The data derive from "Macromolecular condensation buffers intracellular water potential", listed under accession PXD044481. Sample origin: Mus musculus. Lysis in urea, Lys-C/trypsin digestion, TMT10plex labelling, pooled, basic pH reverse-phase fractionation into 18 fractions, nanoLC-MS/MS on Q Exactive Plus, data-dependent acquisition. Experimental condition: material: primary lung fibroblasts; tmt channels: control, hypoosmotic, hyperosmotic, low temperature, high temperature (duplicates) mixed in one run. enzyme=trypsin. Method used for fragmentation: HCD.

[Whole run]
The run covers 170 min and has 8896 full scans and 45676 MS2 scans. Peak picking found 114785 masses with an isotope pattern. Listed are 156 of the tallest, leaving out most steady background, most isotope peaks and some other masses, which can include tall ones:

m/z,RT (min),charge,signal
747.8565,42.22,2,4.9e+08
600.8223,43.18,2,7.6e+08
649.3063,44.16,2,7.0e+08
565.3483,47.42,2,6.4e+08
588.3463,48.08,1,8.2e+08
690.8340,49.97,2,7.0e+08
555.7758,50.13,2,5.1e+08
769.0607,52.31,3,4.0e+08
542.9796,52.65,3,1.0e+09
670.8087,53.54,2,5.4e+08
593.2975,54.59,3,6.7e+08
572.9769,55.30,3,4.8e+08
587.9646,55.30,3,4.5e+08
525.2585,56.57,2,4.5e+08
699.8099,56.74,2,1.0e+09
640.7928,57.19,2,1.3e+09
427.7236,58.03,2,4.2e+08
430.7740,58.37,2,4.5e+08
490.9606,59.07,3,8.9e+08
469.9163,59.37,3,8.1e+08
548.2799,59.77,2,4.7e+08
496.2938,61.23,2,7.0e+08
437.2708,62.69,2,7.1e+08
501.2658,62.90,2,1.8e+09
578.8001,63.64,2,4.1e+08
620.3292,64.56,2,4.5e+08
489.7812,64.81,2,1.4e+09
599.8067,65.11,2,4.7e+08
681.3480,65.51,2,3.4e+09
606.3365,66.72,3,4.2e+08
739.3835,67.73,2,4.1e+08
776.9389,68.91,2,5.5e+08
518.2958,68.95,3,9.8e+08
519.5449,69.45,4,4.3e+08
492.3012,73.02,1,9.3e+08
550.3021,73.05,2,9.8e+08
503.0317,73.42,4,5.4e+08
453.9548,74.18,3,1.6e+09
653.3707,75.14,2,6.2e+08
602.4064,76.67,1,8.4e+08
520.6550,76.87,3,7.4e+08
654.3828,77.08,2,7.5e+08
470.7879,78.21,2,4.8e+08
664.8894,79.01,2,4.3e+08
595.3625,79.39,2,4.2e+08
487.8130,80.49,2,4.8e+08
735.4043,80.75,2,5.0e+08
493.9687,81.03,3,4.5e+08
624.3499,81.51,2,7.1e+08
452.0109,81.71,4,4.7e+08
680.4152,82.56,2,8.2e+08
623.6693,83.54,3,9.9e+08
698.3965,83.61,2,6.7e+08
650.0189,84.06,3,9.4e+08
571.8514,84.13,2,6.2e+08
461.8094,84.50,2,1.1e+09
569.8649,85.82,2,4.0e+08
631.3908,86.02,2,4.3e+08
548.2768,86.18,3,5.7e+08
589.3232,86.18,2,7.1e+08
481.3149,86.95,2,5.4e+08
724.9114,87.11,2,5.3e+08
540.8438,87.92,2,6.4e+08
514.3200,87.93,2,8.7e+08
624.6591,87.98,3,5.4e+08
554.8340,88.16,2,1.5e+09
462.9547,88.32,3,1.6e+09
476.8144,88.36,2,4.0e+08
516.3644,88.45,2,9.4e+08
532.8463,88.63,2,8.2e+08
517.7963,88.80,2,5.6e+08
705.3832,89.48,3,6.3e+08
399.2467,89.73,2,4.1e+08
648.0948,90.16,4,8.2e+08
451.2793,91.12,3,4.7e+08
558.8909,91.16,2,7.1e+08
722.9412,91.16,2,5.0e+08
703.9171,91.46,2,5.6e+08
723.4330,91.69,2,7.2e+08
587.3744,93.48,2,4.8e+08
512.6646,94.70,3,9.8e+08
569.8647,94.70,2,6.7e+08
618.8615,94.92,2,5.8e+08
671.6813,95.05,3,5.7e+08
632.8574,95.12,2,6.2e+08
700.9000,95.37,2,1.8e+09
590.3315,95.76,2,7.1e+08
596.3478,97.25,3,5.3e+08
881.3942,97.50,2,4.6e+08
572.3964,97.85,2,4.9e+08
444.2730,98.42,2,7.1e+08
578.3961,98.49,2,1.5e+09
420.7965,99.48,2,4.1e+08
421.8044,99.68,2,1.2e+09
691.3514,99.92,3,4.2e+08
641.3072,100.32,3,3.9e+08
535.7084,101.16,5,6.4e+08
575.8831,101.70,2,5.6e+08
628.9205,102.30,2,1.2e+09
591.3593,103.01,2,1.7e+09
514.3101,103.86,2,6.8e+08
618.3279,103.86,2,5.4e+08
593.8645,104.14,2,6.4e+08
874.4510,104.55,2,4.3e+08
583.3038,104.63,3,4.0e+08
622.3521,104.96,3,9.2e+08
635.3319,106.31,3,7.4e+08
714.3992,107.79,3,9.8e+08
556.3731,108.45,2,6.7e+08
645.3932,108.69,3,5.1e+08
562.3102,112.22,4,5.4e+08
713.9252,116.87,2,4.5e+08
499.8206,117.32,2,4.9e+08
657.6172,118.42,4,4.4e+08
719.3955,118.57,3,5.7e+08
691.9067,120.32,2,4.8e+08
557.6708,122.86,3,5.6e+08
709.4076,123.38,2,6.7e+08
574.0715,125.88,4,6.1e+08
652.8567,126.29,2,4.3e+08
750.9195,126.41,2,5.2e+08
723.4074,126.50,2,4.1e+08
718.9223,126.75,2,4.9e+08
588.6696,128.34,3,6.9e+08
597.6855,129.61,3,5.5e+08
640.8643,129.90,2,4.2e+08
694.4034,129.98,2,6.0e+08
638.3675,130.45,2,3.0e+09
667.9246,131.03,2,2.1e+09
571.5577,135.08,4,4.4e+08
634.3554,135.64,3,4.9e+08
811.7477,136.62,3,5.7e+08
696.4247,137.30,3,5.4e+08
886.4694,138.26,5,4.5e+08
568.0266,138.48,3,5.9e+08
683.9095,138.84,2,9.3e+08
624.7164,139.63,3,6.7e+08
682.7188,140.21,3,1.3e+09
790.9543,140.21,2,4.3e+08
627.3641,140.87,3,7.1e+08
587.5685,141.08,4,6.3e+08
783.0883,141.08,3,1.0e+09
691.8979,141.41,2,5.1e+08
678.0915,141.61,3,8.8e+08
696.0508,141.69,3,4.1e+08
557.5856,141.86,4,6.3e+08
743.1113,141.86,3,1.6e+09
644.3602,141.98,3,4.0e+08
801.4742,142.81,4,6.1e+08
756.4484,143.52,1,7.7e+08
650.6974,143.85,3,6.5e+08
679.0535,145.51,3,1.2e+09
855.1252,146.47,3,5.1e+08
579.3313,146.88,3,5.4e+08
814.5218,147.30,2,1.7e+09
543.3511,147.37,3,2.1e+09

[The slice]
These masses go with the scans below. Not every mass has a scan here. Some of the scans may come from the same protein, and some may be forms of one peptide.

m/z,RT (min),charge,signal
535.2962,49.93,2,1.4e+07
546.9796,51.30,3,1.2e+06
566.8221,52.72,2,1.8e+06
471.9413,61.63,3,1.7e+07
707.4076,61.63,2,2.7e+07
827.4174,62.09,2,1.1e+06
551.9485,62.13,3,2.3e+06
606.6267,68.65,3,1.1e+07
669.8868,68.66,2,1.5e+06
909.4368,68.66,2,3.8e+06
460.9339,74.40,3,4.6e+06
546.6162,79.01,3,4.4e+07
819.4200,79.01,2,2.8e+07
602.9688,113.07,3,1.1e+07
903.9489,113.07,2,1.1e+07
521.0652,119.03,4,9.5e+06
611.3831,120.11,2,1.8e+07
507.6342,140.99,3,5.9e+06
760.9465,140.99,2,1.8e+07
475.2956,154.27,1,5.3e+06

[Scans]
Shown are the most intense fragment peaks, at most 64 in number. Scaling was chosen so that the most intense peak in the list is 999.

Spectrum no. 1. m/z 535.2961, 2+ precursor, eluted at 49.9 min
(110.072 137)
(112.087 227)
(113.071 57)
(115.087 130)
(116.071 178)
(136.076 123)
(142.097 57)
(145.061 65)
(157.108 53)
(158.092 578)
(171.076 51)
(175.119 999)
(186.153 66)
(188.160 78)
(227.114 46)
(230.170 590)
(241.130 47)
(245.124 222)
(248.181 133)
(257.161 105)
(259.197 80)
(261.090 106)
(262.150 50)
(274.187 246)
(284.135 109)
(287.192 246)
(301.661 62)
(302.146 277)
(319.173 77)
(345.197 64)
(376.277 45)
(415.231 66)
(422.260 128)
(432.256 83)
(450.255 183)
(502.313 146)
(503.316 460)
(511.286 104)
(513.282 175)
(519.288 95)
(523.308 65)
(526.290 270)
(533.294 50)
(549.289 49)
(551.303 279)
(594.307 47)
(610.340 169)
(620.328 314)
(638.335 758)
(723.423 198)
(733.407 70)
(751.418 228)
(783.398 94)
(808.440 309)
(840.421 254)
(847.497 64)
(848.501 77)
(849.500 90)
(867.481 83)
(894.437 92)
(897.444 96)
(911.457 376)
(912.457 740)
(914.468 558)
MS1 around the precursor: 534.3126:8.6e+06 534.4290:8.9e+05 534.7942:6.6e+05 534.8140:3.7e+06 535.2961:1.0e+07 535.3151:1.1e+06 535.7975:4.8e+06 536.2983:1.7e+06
Sequence: [+229.1629]-GYTSLGSR
Confidence: 99%
From: FAD synthase (Flad1, Q8R123)
Peaks accounted for: 112.087 -> R-NH3 immonium, 136.076 -> Y immonium, 145.061 -> int GS, 157.108 -> y1-H2O, 158.092 -> y1-NH3, 175.119 -> y1, 230.170 -> whole tag, 245.124 -> y2-NH3, 259.197 -> a1, 262.150 -> y2, 287.192 -> b1, 302.146 -> y3-NH3, 319.173 -> y3, 415.231 -> y4-NH3, 422.260 -> a2, 432.256 -> y4, 450.255 -> b2, 519.288 -> y5, 523.308 -> a3, 526.290 -> p-H2O^2, 533.294 -> b3-H2O, 551.303 -> b3, 610.340 -> a4, 638.335 -> b4, 723.423 -> a5, 733.407 -> b5-H2O, 751.418 -> b5, 783.398 -> y7, 808.440 -> b6

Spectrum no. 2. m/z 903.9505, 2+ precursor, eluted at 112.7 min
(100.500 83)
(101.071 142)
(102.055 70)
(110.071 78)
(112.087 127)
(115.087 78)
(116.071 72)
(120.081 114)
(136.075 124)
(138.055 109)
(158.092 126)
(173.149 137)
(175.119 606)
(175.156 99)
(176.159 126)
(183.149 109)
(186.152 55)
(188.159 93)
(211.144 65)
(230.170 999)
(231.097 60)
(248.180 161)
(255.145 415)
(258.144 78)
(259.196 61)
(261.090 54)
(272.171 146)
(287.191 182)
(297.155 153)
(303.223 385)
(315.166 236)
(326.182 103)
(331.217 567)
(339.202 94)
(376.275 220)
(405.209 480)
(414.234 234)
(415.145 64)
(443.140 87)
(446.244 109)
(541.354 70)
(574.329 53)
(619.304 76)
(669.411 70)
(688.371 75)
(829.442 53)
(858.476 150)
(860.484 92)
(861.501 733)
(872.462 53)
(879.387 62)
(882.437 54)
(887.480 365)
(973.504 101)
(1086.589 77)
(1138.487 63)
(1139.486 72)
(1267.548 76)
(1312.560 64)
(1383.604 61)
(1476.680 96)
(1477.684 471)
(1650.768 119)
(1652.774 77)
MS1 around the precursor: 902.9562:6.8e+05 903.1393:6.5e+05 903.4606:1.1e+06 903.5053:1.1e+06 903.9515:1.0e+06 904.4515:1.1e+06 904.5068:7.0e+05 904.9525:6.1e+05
Sequence: [+229.1629]-TPLQC[+57.0215]VMEVDTER
Confidence: 99%
From: ATP-binding cassette sub-family F member 2 (Abcf2, Q99LE6)
Peaks accounted for: 101.071 -> Q immonium, 102.055 -> E immonium, 112.087 -> R-NH3 immonium, 158.092 -> y1-NH3, 175.119 -> y1, 230.170 -> whole tag, 303.223 -> a1, 331.217 -> b1, 339.202 -> int PLQ, 405.209 -> y3, 541.354 -> b3, 619.304 -> y5, 669.411 -> b4, 829.442 -> b5, 879.387 -> y7, 1138.487 -> y9, 1139.486 -> y9 M+1, 1476.680 -> y12

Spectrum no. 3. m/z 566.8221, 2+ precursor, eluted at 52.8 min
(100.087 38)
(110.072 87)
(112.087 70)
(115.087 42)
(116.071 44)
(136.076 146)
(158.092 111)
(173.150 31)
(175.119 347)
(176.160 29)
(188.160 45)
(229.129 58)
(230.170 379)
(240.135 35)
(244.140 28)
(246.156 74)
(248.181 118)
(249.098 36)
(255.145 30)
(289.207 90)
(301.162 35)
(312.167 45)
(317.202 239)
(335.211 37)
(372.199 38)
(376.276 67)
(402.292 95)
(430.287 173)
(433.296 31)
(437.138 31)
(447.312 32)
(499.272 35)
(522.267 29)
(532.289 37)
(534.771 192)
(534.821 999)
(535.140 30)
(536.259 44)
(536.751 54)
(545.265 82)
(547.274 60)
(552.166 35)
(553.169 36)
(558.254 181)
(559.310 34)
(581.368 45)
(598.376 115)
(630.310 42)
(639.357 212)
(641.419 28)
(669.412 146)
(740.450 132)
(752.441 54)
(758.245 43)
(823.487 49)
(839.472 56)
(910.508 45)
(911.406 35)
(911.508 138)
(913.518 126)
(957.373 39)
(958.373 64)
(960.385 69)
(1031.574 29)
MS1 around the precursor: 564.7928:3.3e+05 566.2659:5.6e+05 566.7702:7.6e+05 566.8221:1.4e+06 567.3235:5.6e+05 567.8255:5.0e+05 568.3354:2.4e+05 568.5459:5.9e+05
Sequence: [+229.1629]-SLPAAAM[+15.9949]AR
Confidence: 99%
From: Isoform CW17E of Splicing factor 1 (Sf1, Q64213-2) (or a close relative)
Peaks accounted for: 112.087 -> R-NH3 immonium, 158.092 -> y1-NH3, 175.119 -> y1, 229.129 -> y2-NH3, 230.170 -> whole tag, 240.135 -> int PAA, 246.156 -> y2, 289.207 -> a1, 317.202 -> b1, 402.292 -> a2, 430.287 -> b2, 534.821 -> p-CH4SO^2, 598.376 -> b4, 639.357 -> y7-CH4SO, 641.419 -> a5, 669.412 -> b5, 740.450 -> b6, 752.441 -> y8-CH4SO, 823.487 -> b7-CH4SO

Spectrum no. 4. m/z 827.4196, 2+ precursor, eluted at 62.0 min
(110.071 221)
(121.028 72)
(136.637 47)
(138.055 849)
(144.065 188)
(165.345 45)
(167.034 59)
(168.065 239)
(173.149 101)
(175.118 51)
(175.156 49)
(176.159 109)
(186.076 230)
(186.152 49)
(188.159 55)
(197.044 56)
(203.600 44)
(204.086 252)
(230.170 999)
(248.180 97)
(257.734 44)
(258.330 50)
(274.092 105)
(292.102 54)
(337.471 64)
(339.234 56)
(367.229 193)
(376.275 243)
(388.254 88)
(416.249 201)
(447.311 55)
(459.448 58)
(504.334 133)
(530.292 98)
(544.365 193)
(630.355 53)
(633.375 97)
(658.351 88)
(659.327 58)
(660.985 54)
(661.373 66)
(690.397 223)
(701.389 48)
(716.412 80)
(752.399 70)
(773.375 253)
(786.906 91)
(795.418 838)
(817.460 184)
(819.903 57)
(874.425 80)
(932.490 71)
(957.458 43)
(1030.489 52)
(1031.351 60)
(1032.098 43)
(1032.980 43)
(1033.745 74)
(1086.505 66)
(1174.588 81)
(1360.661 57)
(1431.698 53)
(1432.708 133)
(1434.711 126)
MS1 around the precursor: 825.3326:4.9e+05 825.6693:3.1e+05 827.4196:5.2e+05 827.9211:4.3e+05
Sequence: [+229.1629]-WNQDTM[+15.9949]EQK[+229.1629]
Confidence: 99%
From: Isoform CW17E of Splicing factor 1 (Sf1, Q64213-2) (or a close relative)
Peaks accounted for: 230.170 -> whole tag, 376.275 -> y1, 388.254 -> a1, 416.249 -> b1, 504.334 -> y2, 530.292 -> b2, 630.355 -> a3, 633.375 -> y3, 658.351 -> b3, 716.412 -> y4-CH4SO, 773.375 -> b4, 795.418 -> p-CH4SO^2, 817.460 -> y5-CH4SO, 874.425 -> b5, 932.490 -> y6-CH4SO, 957.458 -> b6-CH4SO, 1086.505 -> b7-CH4SO, 1174.588 -> y8-CH4SO

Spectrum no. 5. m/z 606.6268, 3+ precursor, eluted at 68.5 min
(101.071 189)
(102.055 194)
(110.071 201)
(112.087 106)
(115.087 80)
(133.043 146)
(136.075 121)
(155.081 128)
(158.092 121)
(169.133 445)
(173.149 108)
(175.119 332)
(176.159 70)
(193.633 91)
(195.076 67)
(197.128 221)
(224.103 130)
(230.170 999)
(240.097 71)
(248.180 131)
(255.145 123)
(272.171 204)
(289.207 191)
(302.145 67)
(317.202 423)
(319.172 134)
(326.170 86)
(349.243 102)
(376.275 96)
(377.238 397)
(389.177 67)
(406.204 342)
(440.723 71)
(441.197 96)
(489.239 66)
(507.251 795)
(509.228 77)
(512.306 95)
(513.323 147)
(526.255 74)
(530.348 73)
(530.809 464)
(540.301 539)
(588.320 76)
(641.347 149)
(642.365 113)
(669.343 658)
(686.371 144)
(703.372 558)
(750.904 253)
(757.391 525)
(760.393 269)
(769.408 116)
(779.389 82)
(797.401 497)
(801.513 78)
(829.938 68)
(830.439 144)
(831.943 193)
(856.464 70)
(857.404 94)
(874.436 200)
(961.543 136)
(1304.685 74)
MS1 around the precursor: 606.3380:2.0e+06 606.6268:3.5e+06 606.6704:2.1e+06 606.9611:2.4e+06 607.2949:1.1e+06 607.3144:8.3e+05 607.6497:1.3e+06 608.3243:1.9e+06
Sequence: [+229.1629]-FYEQM[+15.9949]NGPVTSGSR
Confidence: 99%
From: Elongation factor 1-delta (Eef1d, P57776)
Peaks accounted for: 101.071 -> Q immonium, 102.055 -> E immonium, 112.087 -> R-NH3 immonium, 136.075 -> Y immonium, 155.081 -> int GP, 158.092 -> y1-NH3, 169.133 -> int PV-CO, 175.119 -> y1, 197.128 -> int PV, 230.170 -> whole tag, 302.145 -> y3-NH3, 319.172 -> y3, 349.243 -> a1, 377.238 -> b1, 389.177 -> y4-NH3, 406.204 -> y4, 489.239 -> y5-H2O, 507.251 -> y5, 512.306 -> a2, 540.301 -> b2, 641.347 -> a3, 669.343 -> b3, 703.372 -> y7, 760.393 -> y8, 769.408 -> a4, 779.389 -> b4-H2O, 797.401 -> b4, 857.404 -> y9-NH3, 874.436 -> y9
Further peaks fit a co-eluting peptide: [+229.1629]-SPVEDVC[+57.0215]TAK[+229.1629]PR (3+), giving 272.171 -> y2, 513.323 -> b3, 642.365 -> b4, 757.391 -> b5, 801.513 -> y5, 856.464 -> b6, 961.543 -> y6, 1304.685 -> y9

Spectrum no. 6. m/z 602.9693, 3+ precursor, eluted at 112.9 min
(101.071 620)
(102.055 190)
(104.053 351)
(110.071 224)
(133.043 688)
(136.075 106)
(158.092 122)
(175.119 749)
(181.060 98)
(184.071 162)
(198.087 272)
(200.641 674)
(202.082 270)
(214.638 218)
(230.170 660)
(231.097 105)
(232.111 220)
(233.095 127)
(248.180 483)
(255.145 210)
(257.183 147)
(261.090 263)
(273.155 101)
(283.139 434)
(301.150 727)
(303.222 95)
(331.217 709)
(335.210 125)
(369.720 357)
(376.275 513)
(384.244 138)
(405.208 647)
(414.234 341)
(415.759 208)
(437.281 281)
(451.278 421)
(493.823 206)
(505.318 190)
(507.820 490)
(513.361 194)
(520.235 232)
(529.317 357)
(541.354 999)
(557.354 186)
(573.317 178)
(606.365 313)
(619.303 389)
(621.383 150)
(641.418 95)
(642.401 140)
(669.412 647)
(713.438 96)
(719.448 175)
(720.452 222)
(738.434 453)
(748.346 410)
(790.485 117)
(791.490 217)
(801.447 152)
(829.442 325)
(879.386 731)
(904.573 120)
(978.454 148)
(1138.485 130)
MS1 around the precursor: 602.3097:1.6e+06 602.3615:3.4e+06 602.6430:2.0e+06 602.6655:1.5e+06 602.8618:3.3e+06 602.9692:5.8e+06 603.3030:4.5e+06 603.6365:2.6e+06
Same neutral mass as scan 2, in a different charge state and at about the same time. The peaks in common include scan 2's b3, b4, b5, y1, y3, y5, y7 and y9.
Sequence: [+229.1629]-TPLQC[+57.0215]VMEVDTER
Confidence: 99%
From: ATP-binding cassette sub-family F member 2 (Abcf2, Q99LE6)
Peaks accounted for: 101.071 -> Q immonium, 102.055 -> E immonium, 104.053 -> M immonium, 133.043 -> C(cam) immonium, 158.092 -> y1-NH3, 175.119 -> y1, 230.170 -> whole tag, 301.150 -> y5-H2O^2, 303.222 -> a1, 331.217 -> b1, 405.208 -> y3, 513.361 -> a3, 520.235 -> y4, 541.354 -> b3, 619.303 -> y5, 641.418 -> a4, 669.412 -> b4, 748.346 -> y6, 801.447 -> a5, 829.442 -> b5, 879.386 -> y7, 978.454 -> y8, 1138.485 -> y9

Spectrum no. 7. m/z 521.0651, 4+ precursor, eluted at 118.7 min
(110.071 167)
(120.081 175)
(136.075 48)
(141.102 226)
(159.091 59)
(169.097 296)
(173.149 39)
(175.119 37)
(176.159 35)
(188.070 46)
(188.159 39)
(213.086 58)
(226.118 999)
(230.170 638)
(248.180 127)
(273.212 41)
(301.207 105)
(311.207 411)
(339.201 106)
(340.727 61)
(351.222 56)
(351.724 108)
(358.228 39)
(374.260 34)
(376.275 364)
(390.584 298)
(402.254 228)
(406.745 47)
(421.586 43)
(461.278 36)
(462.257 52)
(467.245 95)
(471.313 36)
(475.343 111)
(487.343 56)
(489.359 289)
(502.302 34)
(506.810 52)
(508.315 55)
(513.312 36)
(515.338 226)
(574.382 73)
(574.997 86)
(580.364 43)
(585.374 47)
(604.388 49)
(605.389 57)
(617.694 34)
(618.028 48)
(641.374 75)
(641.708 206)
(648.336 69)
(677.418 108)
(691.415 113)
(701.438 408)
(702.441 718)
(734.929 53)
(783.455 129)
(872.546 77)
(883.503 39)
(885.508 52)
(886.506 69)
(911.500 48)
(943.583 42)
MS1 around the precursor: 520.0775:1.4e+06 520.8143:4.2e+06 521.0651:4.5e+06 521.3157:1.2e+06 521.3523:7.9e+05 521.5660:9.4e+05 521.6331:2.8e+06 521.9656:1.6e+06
Sequence: none found

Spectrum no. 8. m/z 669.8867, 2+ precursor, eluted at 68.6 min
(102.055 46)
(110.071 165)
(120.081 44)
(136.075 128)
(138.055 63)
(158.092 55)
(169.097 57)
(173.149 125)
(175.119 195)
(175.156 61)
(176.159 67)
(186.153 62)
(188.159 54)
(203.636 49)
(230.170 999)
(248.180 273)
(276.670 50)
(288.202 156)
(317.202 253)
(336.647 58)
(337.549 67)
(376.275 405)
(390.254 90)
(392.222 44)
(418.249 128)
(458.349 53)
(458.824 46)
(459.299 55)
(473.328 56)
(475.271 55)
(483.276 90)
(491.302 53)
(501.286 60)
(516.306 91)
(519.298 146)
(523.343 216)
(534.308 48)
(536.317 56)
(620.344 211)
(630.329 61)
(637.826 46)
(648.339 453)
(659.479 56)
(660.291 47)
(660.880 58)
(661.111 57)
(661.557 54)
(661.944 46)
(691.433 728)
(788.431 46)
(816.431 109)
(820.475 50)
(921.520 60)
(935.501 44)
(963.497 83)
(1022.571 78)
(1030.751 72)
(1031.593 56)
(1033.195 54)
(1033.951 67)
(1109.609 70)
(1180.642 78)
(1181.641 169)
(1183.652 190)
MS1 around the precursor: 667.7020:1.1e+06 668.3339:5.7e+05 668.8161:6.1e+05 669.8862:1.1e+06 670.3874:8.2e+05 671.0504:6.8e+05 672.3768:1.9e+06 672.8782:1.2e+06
Sequence: [+229.1629]-STTEPAFK[+229.1629]
Confidence: 99%
From: HMG box transcription factor BBX (Bbx, Q8VBW5)
Peaks accounted for: 102.055 -> E immonium, 120.081 -> F immonium, 230.170 -> whole tag, 317.202 -> b1, 376.275 -> y1, 390.254 -> a2, 418.249 -> b2, 491.302 -> a3, 501.286 -> b3-H2O, 519.298 -> b3, 523.343 -> y2, 620.344 -> a4, 630.329 -> b4-H2O, 648.339 -> b4, 660.880 -> p-H2O^2, 691.433 -> y4, 788.431 -> a6, 816.431 -> b6, 820.475 -> y5, 921.520 -> y6, 935.501 -> a7, 963.497 -> b7, 1022.571 -> y7

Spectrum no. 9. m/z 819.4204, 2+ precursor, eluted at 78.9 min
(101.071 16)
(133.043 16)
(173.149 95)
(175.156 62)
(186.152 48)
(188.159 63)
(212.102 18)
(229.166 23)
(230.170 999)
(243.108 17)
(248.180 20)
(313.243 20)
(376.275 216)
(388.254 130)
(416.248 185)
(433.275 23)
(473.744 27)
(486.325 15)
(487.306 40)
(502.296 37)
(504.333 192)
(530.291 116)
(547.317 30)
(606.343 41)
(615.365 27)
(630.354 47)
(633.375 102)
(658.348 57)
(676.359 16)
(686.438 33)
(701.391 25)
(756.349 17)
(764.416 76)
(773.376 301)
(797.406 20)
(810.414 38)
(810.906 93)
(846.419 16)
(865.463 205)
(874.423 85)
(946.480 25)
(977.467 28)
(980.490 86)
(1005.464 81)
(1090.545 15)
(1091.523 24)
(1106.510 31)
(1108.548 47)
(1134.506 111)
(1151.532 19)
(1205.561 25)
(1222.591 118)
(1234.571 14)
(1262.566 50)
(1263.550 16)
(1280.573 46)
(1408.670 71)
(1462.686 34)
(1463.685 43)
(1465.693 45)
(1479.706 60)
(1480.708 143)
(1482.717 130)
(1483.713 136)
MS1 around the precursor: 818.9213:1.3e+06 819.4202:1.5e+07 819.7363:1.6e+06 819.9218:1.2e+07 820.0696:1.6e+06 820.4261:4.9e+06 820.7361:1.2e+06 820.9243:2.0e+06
Compared with scan 4, the neutral mass is about 16.00 Da lighter. Recurring here: scan 4's b1, b2, b3, b4, b5, y1, y2 and y3.
Sequence: [+229.1629]-WNQDTMEQK[+229.1629]
Confidence: 99%
From: Isoform CW17E of Splicing factor 1 (Sf1, Q64213-2) (or a close relative)
Peaks accounted for: 101.071 -> Q immonium, 230.170 -> whole tag, 243.108 -> int NQ, 376.275 -> y1, 388.254 -> a1, 416.248 -> b1, 486.325 -> y2-H2O, 487.306 -> y2-NH3, 502.296 -> a2, 504.333 -> y2, 530.291 -> b2, 615.365 -> y3-H2O, 630.354 -> a3, 633.375 -> y3, 658.348 -> b3, 756.349 -> b4-NH3, 764.416 -> y4, 773.376 -> b4, 810.414 -> p-H2O^2, 810.906 -> p-NH3^2, 865.463 -> y5, 874.423 -> b5, 977.467 -> a6, 980.490 -> y6, 1005.464 -> b6, 1090.545 -> y7-H2O, 1091.523 -> y7-NH3, 1106.510 -> a7, 1108.548 -> y7, 1134.506 -> b7, 1205.561 -> y8-NH3, 1222.591 -> y8, 1234.571 -> a8, 1262.566 -> b8

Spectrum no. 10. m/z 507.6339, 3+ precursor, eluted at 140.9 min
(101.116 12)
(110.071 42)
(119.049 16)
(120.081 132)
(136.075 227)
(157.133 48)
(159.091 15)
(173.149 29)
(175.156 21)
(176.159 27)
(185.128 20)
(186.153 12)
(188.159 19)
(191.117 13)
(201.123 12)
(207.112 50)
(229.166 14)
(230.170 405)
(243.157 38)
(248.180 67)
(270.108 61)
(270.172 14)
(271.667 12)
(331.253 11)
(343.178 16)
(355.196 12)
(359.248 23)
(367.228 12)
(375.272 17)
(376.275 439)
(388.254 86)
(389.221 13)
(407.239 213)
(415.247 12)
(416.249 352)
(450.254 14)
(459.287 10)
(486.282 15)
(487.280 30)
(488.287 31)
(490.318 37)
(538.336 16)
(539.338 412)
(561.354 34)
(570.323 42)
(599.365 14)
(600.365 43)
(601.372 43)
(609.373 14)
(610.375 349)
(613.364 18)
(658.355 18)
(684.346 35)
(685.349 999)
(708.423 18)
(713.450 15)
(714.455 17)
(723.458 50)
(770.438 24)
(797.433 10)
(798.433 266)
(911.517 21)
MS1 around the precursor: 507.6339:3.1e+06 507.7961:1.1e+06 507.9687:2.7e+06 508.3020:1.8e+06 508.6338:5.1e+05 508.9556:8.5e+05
Sequence: [+229.1629]-WPGDILAYK[+229.1629]
Confidence: 99%
From: ATP-binding cassette sub-family F member 2 (Abcf2, Q99LE6)
Peaks accounted for: 136.075 -> Y immonium, 157.133 -> int LA-CO, 159.091 -> W immonium, 185.128 -> int LA, 230.170 -> whole tag, 270.108 -> int PGD, 270.172 -> y2^2, 359.248 -> y1-NH3, 376.275 -> y1, 388.254 -> a1, 416.249 -> b1, 539.338 -> y2, 570.323 -> b3, 610.375 -> y3, 685.349 -> b4, 723.458 -> y4, 770.438 -> a5, 798.433 -> b5, 911.517 -> b6

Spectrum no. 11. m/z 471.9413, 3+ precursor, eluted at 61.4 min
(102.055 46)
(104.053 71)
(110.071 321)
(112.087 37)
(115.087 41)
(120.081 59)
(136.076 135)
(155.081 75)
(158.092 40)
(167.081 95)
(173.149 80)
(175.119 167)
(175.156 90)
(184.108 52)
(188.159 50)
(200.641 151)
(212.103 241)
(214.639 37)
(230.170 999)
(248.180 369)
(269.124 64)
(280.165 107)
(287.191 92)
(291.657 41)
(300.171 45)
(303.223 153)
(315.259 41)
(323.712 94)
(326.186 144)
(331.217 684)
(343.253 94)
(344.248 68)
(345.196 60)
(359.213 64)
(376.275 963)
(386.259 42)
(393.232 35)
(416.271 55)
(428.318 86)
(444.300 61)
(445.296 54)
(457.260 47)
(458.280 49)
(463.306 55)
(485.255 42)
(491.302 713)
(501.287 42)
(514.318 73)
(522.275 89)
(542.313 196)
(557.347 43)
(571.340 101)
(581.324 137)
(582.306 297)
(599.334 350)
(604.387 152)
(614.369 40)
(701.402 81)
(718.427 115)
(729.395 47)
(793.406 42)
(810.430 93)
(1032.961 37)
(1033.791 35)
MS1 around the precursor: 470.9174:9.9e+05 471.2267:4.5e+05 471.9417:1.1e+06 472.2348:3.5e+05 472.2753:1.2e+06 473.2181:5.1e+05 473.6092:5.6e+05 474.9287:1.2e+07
Sequence: [+229.1629]-TPNGPNIDK[+229.1629]
Confidence: 99%
From: Heat shock protein 105 kDa (Hsph1, Q61699)
Peaks accounted for: 155.081 -> int GP, 184.108 -> int PN-CO, 212.103 -> int PN, 230.170 -> whole tag, 269.124 -> int PNG, 303.223 -> a1, 331.217 -> b1, 376.275 -> y1, 491.302 -> y2, 514.318 -> a3, 542.313 -> b3, 571.340 -> a4, 581.324 -> b4-H2O, 582.306 -> b4-NH3, 599.334 -> b4, 604.387 -> y3, 701.402 -> y4-NH3, 718.427 -> y4, 793.406 -> b6-NH3, 810.430 -> b6

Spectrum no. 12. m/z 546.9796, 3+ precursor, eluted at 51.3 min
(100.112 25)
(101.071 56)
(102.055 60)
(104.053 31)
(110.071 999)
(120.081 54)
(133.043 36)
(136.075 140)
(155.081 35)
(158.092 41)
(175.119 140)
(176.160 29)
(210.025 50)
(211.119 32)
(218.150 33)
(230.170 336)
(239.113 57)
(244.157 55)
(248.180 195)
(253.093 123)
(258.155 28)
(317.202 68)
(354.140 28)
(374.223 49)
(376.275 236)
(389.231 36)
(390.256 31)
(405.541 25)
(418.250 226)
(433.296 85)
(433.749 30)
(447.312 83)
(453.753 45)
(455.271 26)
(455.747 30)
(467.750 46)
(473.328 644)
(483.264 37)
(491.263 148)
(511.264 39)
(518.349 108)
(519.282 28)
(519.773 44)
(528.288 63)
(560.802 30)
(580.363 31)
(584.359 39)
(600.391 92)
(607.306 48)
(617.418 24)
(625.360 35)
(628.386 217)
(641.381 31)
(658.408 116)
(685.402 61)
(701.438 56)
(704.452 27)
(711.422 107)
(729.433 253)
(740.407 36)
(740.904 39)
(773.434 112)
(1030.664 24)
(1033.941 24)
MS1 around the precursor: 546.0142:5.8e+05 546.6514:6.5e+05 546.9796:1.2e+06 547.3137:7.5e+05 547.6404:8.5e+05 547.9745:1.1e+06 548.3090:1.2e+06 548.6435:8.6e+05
Sequence: [+229.1629]-STPLTHDGQPK[+229.1629]
Confidence: 99%
From: HMG box transcription factor BBX (Bbx, Q8VBW5)
Peaks accounted for: 101.071 -> Q immonium, 110.071 -> H immonium, 211.119 -> int TH-CO, 230.170 -> whole tag, 239.113 -> int TH, 253.093 -> int HD, 317.202 -> b1, 354.140 -> int THD, 376.275 -> y1, 390.256 -> a2, 418.250 -> b2, 433.749 -> b6^2, 455.747 -> y6^2, 473.328 -> y2, 491.263 -> b7^2, 519.773 -> b8^2, 584.359 -> y3-NH3, 600.391 -> a4, 628.386 -> b4, 641.381 -> y4-NH3, 658.408 -> y4, 701.438 -> a5, 711.422 -> b5-H2O, 729.433 -> b5, 773.434 -> y5

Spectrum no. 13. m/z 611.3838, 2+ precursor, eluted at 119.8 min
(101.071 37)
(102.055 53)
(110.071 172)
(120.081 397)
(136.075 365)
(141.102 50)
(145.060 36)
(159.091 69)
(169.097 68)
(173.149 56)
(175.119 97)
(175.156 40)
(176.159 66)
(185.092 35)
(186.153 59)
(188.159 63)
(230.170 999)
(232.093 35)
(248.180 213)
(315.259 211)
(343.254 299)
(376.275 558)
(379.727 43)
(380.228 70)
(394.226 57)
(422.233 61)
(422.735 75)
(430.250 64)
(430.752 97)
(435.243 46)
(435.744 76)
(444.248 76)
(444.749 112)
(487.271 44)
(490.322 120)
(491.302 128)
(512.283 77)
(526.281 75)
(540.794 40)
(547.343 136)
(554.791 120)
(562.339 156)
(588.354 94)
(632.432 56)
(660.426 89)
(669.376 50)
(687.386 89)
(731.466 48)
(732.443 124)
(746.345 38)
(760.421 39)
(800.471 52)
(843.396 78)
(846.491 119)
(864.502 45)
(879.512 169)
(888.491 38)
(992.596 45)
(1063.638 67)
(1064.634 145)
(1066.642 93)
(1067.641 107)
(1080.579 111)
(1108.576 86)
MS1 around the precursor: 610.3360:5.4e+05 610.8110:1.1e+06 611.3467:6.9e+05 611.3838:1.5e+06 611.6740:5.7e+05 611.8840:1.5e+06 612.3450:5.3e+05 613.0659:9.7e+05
Sequence: [+229.1629]-LFGIADK[+229.1629]
Confidence: 99%
From: Histidine--tRNA ligase, mitochondrial (Hars2, Q99KK9)
Peaks accounted for: 120.081 -> F immonium, 230.170 -> whole tag, 315.259 -> a1, 343.254 -> b1, 376.275 -> y1, 490.322 -> b2, 491.302 -> y2, 547.343 -> b3, 562.339 -> y3, 632.432 -> a4, 660.426 -> b4, 731.466 -> b5, 732.443 -> y5, 846.491 -> b6, 879.512 -> y6

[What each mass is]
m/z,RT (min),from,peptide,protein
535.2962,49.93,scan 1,[+229.1629]-GYTSLGSR,Flad1
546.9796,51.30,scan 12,[+229.1629]-STPLTHDGQPK[+229.1629],Bbx
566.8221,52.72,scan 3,[+229.1629]-SLPAAAM[+15.9949]AR,Sf1 (or a close relative)
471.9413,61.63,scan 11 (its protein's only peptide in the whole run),[+229.1629]-TPNGPNIDK[+229.1629],Hsph1 (rests on one peptide)
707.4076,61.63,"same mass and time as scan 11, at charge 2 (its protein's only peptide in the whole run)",[+229.1629]-TPNGPNIDK[+229.1629],Hsph1 (rests on one peptide)
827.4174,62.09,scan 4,[+229.1629]-WNQDTM[+15.9949]EQK[+229.1629],Sf1 (or a close relative)
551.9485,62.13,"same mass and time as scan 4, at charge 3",[+229.1629]-WNQDTM[+15.9949]EQK[+229.1629],Sf1 (or a close relative)
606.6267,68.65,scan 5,[+229.1629]-FYEQM[+15.9949]NGPVTSGSR,Eef1d
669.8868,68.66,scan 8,[+229.1629]-STTEPAFK[+229.1629],Bbx
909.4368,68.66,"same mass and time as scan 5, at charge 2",[+229.1629]-FYEQM[+15.9949]NGPVTSGSR,Eef1d
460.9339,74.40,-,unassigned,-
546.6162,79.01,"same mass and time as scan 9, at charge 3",[+229.1629]-WNQDTMEQK[+229.1629],Sf1 (or a close relative)
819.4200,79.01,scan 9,[+229.1629]-WNQDTMEQK[+229.1629],Sf1 (or a close relative)
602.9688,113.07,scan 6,[+229.1629]-TPLQC[+57.0215]VMEVDTER,Abcf2
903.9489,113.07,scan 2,[+229.1629]-TPLQC[+57.0215]VMEVDTER,Abcf2
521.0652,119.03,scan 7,unassigned,-
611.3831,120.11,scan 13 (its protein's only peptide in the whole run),[+229.1629]-LFGIADK[+229.1629],Hars2 (rests on one peptide)
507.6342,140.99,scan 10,[+229.1629]-WPGDILAYK[+229.1629],Abcf2
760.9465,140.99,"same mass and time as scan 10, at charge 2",[+229.1629]-WPGDILAYK[+229.1629],Abcf2
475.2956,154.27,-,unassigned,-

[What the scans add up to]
- Scans 2, 6 and 10: 2 peptides of ATP-binding cassette sub-family F member 2 (Abcf2, Q99LE6). These scans cover residues 162-174 and 599-607 of its 628 residues.
- Scans 3, 4 and 9: 2 peptides of Isoform CW17E of Splicing factor 1 (Sf1, Q64213-2). These scans cover residues 22-30 and 529-537 of its 548 residues. Each could also come from a close relative.
- Scans 8 and 12: 2 peptides of HMG box transcription factor BBX (Bbx, Q8VBW5). These scans cover residues 759-766 and 883-893 of its 907 residues.